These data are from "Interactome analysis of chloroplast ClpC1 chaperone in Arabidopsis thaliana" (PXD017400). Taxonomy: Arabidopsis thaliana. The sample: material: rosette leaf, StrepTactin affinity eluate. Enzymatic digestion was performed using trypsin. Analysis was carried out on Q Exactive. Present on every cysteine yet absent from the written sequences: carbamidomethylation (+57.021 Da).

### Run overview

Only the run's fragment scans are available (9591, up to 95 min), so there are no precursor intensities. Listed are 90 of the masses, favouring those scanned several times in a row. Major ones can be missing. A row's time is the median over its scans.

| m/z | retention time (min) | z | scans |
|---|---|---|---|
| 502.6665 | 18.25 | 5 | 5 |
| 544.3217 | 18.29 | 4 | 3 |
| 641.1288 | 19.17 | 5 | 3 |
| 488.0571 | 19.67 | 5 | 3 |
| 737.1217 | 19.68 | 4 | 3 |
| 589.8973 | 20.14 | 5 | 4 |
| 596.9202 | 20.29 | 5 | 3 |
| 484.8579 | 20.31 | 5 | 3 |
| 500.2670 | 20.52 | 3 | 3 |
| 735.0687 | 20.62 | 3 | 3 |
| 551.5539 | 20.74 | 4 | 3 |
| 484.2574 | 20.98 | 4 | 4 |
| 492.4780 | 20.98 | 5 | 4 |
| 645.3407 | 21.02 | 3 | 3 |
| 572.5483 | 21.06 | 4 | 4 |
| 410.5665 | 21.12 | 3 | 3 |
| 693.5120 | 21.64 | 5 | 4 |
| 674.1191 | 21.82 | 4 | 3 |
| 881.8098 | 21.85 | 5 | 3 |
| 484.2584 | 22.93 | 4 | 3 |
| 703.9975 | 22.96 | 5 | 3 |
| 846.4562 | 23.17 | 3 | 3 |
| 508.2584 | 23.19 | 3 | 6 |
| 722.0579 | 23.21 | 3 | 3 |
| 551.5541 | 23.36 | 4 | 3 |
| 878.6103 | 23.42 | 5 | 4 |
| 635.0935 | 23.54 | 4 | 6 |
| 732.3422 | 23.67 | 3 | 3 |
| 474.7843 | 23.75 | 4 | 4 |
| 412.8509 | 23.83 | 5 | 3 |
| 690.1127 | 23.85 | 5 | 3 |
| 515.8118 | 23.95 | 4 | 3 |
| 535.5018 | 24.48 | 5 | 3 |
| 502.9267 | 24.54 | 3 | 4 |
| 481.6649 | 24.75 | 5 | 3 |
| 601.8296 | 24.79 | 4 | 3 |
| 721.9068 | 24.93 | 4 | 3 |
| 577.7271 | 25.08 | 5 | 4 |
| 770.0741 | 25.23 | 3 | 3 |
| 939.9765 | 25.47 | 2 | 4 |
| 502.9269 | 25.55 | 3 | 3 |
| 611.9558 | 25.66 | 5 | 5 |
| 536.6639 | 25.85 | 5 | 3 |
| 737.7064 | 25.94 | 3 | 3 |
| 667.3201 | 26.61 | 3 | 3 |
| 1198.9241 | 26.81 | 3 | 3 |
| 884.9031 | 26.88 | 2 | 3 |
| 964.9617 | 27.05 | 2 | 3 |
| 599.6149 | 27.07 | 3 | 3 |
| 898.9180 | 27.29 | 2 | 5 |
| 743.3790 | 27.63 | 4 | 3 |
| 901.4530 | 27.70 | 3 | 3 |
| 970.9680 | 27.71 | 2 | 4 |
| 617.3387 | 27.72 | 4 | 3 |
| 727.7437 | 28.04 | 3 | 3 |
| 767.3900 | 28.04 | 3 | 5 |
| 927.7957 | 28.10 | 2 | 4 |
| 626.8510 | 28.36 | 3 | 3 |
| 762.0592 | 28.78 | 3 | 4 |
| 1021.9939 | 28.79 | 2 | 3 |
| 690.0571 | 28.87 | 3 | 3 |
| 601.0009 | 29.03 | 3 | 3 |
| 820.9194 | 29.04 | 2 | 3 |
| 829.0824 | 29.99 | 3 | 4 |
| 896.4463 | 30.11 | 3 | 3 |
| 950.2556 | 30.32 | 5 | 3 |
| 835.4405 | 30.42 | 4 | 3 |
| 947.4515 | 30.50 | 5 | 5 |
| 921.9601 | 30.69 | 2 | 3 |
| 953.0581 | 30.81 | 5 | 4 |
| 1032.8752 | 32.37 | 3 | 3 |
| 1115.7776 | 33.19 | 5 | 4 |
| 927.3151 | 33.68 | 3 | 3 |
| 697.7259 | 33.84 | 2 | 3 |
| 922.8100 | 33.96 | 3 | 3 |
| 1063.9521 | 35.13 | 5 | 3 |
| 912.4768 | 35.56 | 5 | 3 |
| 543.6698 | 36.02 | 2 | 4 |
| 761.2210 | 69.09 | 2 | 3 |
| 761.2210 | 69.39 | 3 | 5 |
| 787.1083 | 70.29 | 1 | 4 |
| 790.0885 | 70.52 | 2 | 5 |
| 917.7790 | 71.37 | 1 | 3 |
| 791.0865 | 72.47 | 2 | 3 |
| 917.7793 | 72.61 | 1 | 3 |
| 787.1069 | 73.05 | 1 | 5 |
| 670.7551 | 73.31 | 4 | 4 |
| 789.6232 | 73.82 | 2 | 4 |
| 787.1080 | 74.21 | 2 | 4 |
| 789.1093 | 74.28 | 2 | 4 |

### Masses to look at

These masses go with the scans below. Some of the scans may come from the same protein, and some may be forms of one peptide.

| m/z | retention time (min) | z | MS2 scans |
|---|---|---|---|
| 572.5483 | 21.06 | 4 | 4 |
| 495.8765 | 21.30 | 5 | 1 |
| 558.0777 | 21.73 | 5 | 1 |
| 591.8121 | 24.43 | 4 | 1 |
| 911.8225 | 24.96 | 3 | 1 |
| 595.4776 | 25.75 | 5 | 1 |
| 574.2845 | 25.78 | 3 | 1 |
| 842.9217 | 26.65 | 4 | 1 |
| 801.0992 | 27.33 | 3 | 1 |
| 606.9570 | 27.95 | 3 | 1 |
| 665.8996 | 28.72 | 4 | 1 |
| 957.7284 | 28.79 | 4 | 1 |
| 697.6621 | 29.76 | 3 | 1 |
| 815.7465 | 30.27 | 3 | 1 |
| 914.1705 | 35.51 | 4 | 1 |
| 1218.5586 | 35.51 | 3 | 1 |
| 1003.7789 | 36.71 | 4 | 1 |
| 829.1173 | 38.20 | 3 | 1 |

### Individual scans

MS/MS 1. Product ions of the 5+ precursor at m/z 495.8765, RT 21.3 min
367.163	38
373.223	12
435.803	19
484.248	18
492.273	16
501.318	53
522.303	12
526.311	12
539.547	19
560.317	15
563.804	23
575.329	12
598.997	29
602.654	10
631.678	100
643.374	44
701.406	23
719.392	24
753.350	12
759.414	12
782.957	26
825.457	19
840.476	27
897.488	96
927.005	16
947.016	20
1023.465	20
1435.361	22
Candidate: AVANQVVDNYYRPDLKKAALAR - probable, 90%
Assignments: y16³⁺ at 631.678; y15²⁺ at 897.488; y5 at 501.318; y13²⁺ at 782.957; y12²⁺ at 701.406; y16²⁺ at 947.016; y8²⁺ at 435.803; b5 at 484.248; prec-H2O⁵⁺ at 492.273; y14³⁺ at 560.317; y13³⁺ at 522.303

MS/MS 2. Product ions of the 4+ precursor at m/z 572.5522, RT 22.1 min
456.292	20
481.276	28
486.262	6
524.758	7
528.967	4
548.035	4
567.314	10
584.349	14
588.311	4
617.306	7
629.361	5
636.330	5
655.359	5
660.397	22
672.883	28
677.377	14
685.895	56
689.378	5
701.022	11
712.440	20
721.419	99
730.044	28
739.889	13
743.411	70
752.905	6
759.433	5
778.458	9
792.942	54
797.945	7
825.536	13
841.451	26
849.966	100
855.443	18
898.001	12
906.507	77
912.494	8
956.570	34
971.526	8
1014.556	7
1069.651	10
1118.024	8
Candidate: VCSELNVDGLRGDIVTNRAAK - probable, 90%
Assignments: y16²⁺ at 849.966; y17²⁺ at 906.507; y14²⁺ at 743.411; y13²⁺ at 685.895; y15²⁺ at 792.942; y20³⁺ at 730.044; y16-NH3²⁺ at 841.451; y13-NH3²⁺ at 677.377; y17-NH3²⁺ at 898.001; y19²⁺ at 1014.556; y15³⁺ at 528.967

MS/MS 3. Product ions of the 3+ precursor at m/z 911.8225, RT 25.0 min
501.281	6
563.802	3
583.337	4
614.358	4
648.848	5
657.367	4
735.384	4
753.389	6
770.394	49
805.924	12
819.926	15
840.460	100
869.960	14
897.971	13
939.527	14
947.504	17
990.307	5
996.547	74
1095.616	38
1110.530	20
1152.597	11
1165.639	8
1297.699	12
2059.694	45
Candidate: GIMKPRPVSQAMQDVVGVPEIPRTQ - probable, 90%
Assignments: y7 at 840.460; y9 at 996.547; b14²⁺ at 770.394; y10 at 1095.616; b18²⁺ at 947.504; b15²⁺ at 819.926; y8 at 939.527; b17²⁺ at 897.971; y21²⁺ at 1152.597; b11 at 1165.639; y4 at 501.281; b12²⁺ at 648.848; y5 at 614.358; b11²⁺ at 583.337

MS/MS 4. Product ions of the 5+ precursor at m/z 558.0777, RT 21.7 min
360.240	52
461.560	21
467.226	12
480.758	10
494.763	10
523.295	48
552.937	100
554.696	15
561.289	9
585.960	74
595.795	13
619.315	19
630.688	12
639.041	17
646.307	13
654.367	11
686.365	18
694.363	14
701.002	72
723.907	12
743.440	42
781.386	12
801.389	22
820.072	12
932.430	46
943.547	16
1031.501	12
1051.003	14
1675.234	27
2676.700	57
Candidate: PPQKIETGHSDTIHDVVMDYYGKR - probable, 90%
Assignments: b15³⁺ at 552.937; b16³⁺ at 585.960; b19³⁺ at 701.002; y3 at 360.240; y4 at 523.295; y7 at 932.430; y6 at 801.389; y11³⁺ at 461.560; y5 at 686.365; b19²⁺ at 1051.003; b12²⁺ at 646.307; b11²⁺ at 595.795; internal DTIH at 467.226; y8 at 1031.501; b9²⁺ at 494.763

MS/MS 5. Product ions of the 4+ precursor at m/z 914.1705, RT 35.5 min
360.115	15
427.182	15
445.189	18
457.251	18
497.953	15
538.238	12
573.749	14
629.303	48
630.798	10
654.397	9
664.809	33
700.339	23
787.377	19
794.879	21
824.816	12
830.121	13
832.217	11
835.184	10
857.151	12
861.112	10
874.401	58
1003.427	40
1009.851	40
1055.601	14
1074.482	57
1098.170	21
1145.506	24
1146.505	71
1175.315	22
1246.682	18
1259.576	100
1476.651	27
Candidate: no confident match

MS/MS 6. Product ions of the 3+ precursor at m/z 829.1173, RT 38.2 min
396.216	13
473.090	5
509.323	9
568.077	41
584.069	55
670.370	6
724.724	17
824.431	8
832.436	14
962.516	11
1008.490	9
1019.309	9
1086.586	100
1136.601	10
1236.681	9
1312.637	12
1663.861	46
Candidate: (ac)-ATVPGQLIWEIVKNNNCFLVK - possible, 60%
Assignments: y18²⁺ at 1086.586; y13 at 1663.861; y18³⁺ at 724.724; y13²⁺ at 832.436; y9 at 1136.601; y8 at 1008.490

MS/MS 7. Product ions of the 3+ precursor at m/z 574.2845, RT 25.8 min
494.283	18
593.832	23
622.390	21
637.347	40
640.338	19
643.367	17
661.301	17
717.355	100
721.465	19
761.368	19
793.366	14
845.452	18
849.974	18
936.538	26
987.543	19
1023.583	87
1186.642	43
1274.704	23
Candidate: TWCSYSSQVKSLFK - confident, 99%
Assignments: y12²⁺ at 717.355; y9 at 1023.583; y10 at 1186.642; y11²⁺ at 637.347; y8 at 936.538; y10²⁺ at 593.832; y5 at 622.390; y6 at 721.465

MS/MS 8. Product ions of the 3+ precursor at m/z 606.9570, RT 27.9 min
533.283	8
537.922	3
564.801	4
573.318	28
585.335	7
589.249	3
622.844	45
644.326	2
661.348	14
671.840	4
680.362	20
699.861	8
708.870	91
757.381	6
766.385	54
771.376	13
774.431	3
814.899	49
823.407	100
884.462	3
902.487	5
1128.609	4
Candidate: (ac)-MNDGDVSRQIQQMVR - confident, 99%
Assignments: y14²⁺ at 823.407; y12²⁺ at 708.870; y13²⁺ at 766.385; y14-NH3²⁺ at 814.899; y10²⁺ at 622.844; y9²⁺ at 573.318; y11²⁺ at 680.362; y5 at 661.348; y12-H2O²⁺ at 699.861; y4 at 533.283; y13-H2O²⁺ at 757.381; y7 at 902.487; y9-NH3²⁺ at 564.801; y11-NH3²⁺ at 671.840; y9-NH3 at 1128.609; y6 at 774.431; y5-NH3 at 644.326

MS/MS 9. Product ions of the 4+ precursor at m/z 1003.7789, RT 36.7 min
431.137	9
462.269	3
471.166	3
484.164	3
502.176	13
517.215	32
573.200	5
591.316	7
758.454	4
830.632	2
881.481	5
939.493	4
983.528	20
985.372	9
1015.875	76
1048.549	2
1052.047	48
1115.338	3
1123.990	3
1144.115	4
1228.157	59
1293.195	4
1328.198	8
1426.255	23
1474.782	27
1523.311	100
Candidate: (ac)-SGDEAAPVVVPPPVAEPAAIPEDMDLMTALELTLRKAR - probable, 90%
Assignments: y28²⁺ at 1523.311; y28³⁺ at 1015.875; y22²⁺ at 1228.157; y18²⁺ at 1052.047; y27²⁺ at 1474.782; y26²⁺ at 1426.255; y27³⁺ at 983.528; b5 at 502.176; b4 at 431.137; y24²⁺ at 1328.198; internal PPPVAE at 591.316; y15²⁺ at 881.481; y20²⁺ at 1144.115; y13²⁺ at 758.454; b5-H2O at 484.164; internal PPPVA at 462.269

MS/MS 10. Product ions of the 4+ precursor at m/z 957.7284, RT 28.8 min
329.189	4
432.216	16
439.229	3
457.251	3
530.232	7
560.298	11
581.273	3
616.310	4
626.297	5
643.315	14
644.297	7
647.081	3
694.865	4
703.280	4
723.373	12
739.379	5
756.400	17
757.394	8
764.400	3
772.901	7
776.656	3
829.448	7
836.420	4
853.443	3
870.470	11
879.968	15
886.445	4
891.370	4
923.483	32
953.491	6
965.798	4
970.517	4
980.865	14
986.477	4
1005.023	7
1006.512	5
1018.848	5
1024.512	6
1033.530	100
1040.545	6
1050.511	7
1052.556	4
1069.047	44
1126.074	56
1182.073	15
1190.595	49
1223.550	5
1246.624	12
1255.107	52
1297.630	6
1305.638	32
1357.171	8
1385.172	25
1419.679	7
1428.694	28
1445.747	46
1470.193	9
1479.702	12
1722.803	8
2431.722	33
Candidate: not identified

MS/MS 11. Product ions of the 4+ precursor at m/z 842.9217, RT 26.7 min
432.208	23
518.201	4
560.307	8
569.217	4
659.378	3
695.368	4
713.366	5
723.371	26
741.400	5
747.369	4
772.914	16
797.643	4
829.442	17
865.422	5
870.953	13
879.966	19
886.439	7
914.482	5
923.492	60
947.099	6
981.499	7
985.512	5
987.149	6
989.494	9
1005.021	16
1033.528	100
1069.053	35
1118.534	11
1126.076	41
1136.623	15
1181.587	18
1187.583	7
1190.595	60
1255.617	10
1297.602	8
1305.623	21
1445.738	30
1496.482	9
Candidate: no confident match

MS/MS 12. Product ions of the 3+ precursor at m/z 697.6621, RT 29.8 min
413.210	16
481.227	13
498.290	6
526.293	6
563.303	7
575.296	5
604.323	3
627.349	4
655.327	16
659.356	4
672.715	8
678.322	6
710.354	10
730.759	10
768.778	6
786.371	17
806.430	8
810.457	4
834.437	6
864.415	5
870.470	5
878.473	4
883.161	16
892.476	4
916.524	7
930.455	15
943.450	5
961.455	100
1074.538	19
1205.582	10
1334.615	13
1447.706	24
Candidate: ACPTDVLEMIPWDGCKAK - confident, 99%
Assignments: y8 at 961.455; y12 at 1447.706; y9 at 1074.538; internal PTDVLE at 655.327; y16²⁺ at 930.455; y11 at 1334.615; y8²⁺ at 481.227; y10 at 1205.582; y5 at 563.303; y6 at 678.322; y8-H2O at 943.450

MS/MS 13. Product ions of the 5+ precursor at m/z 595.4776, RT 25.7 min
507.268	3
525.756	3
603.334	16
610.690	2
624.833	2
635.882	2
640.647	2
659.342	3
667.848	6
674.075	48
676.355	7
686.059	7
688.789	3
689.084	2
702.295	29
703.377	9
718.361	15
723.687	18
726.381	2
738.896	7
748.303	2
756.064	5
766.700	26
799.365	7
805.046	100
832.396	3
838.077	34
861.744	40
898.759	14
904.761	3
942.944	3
Candidate: MMQAVDEERYDEAAEWRDKLGQFR - probable, 90%
Assignments: y19³⁺ at 805.046; y21³⁺ at 861.744; y20³⁺ at 838.077; y18³⁺ at 766.700; y17³⁺ at 723.687; y9²⁺ at 603.334; y11²⁺ at 703.377; y12²⁺ at 738.896; y10²⁺ at 667.848; y4 at 507.268; y10-NH3²⁺ at 659.342

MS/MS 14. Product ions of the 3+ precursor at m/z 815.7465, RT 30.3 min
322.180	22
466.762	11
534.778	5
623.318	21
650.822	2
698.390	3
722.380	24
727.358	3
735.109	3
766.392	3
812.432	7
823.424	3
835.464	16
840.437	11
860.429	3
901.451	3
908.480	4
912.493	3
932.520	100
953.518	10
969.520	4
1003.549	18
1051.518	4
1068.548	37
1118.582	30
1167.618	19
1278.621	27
Candidate: AANGPMKGILDVCDAPLVSVDFR - confident, 99%
Assignments: y8 at 932.520; b11 at 1068.548; y10 at 1118.582; y11 at 1278.621; y6 at 722.380; y5 at 623.318; b12 at 1167.618; y9 at 1003.549; y7 at 835.464; y8²⁺ at 466.762; b9 at 840.437; b10 at 953.518; b11²⁺ at 534.778; b11-NH3 at 1051.518; b8 at 727.358

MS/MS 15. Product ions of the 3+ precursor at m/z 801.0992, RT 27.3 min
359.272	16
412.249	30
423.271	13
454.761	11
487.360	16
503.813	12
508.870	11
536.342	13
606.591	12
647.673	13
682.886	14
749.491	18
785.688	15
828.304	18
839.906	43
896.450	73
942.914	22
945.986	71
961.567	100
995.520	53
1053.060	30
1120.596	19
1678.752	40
Candidate: VAQLVVLAEDCNQPDYVKLVK - probable, 90%
Assignments: y8 at 961.567; y15²⁺ at 896.450; y16²⁺ at 945.986; y17²⁺ at 995.520; y14²⁺ at 839.906; y6 at 749.491; y4 at 487.360

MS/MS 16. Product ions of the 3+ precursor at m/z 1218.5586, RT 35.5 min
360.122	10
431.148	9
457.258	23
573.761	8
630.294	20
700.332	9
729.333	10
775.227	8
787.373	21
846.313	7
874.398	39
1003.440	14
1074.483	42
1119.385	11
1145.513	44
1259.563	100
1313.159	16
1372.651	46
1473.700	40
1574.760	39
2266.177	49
Candidate: MEGAADQTTK(ac)ALSELAMDSSTTLNAAESSAGDGAGPR - probable, 85%
Assignments: y14 at 1259.563; y15 at 1372.651; y13 at 1145.513; y12 at 1074.483; y16 at 1473.700; y17 at 1574.760; y10 at 874.398; y5 at 457.258; y9 at 787.373; b12²⁺ at 630.294; y11 at 1003.440; b14-H2O²⁺ at 729.333; y8 at 700.332; b11²⁺ at 573.761

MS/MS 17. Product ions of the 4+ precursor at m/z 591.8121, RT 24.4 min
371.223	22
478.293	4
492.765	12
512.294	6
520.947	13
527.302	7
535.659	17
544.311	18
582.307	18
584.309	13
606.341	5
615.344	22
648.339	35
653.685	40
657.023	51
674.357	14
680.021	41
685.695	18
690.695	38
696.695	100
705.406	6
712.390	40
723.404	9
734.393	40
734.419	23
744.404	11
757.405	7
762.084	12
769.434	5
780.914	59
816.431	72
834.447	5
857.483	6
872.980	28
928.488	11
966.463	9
Candidate: YLEDVIAHKQAIPFTRFCR - confident, 98%
Assignments: y17³⁺ at 696.695; y13²⁺ at 816.431; y12²⁺ at 780.914; y18³⁺ at 734.393; y11²⁺ at 712.390; y16³⁺ at 653.685; y10²⁺ at 648.339; y14²⁺ at 872.980; y15³⁺ at 615.344; y12³⁺ at 520.947; y9²⁺ at 584.309; y7-NH3 at 966.463

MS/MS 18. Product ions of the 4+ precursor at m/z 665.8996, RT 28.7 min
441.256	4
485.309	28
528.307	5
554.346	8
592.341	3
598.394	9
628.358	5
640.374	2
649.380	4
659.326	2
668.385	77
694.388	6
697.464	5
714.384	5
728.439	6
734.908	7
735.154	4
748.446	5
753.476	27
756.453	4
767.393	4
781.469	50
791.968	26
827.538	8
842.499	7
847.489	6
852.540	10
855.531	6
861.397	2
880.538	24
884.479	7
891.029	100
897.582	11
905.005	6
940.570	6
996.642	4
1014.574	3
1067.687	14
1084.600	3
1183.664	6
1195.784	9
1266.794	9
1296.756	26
Candidate: ARAAALNIVPTSTGAAKAVSLVLPQLK - confident, 99%
Assignments: y18²⁺ at 891.029; b7 at 668.385; b8 at 781.469; y4 at 485.309; a8 at 753.476; y16²⁺ at 791.968; b9 at 880.538; y10 at 1067.687; y8 at 897.582; a9 at 852.540; y11 at 1195.784; y5 at 598.394; y12 at 1266.794; b6 at 554.346; y17²⁺ at 842.499; y19²⁺ at 940.570; y6 at 697.464; b5 at 441.256; y9 at 996.642

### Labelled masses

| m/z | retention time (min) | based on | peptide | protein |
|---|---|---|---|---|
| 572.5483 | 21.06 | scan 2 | VCSELNVDGLRGDIVTNRAAK | CHLI1 |
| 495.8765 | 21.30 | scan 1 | AVANQVVDNYYRPDLKKAALAR | RPL28A |
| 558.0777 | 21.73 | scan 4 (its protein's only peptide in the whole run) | PPQKIETGHSDTIHDVVMDYYGKR | SEC13A (rests on one peptide) |
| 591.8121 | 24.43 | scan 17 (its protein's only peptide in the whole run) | YLEDVIAHKQAIPFTRFCR | RPL17A (or a close relative) (rests on one peptide) |
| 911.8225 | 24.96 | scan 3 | GIMKPRPVSQAMQDVVGVPEIPRTQ | hypothetical protein (A0A178UX40) |
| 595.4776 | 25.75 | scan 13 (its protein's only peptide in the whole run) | MMQAVDEERYDEAAEWRDKLGQFR | BBD1 (rests on one peptide) |
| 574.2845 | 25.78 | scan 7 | TWCSYSSQVKSLFK | GRXS12 |
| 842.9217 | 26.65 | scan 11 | not assigned | - |
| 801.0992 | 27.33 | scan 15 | VAQLVVLAEDCNQPDYVKLVK | RPS12A |
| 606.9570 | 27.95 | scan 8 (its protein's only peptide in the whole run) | (ac)-MNDGDVSRQIQQMVR | VHA-E1 (rests on one peptide) |
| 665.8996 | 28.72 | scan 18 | ARAAALNIVPTSTGAAKAVSLVLPQLK | GAPB |
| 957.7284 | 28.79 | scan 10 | not assigned | - |
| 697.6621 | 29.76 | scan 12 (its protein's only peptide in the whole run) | ACPTDVLEMIPWDGCKAK | psaC (rests on one peptide) |
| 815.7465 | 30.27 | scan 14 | AANGPMKGILDVCDAPLVSVDFR | GAPB |
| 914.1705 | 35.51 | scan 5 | not assigned | - |
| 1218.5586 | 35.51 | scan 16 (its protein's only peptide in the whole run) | MEGAADQTTK(ac)ALSELAMDSSTTLNAAESSAGDGAGPR | At3g11710 (rests on one peptide) |
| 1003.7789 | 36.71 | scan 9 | (ac)-SGDEAAPVVVPPPVAEPAAIPEDMDLMTALELTLRKAR | RPS12A |
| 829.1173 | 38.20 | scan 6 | (ac)-ATVPGQLIWEIVKNNNCFLVK (uncertain) | RPL28A, if the peptide is right |

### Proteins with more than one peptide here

- Scans 9 and 15: 2 peptides of Small ribosomal subunit protein eS12z (RPS12A, Q9S9P1). These scans cover residues 2-39 and 59-79 of its 144 residues.
- Scans 14 and 18: 2 peptides of Glyceraldehyde-3-phosphate dehydrogenase GAPB, chloroplastic (GAPB, P25857). These scans cover residues 281-307 and 348-370 of its 447 residues.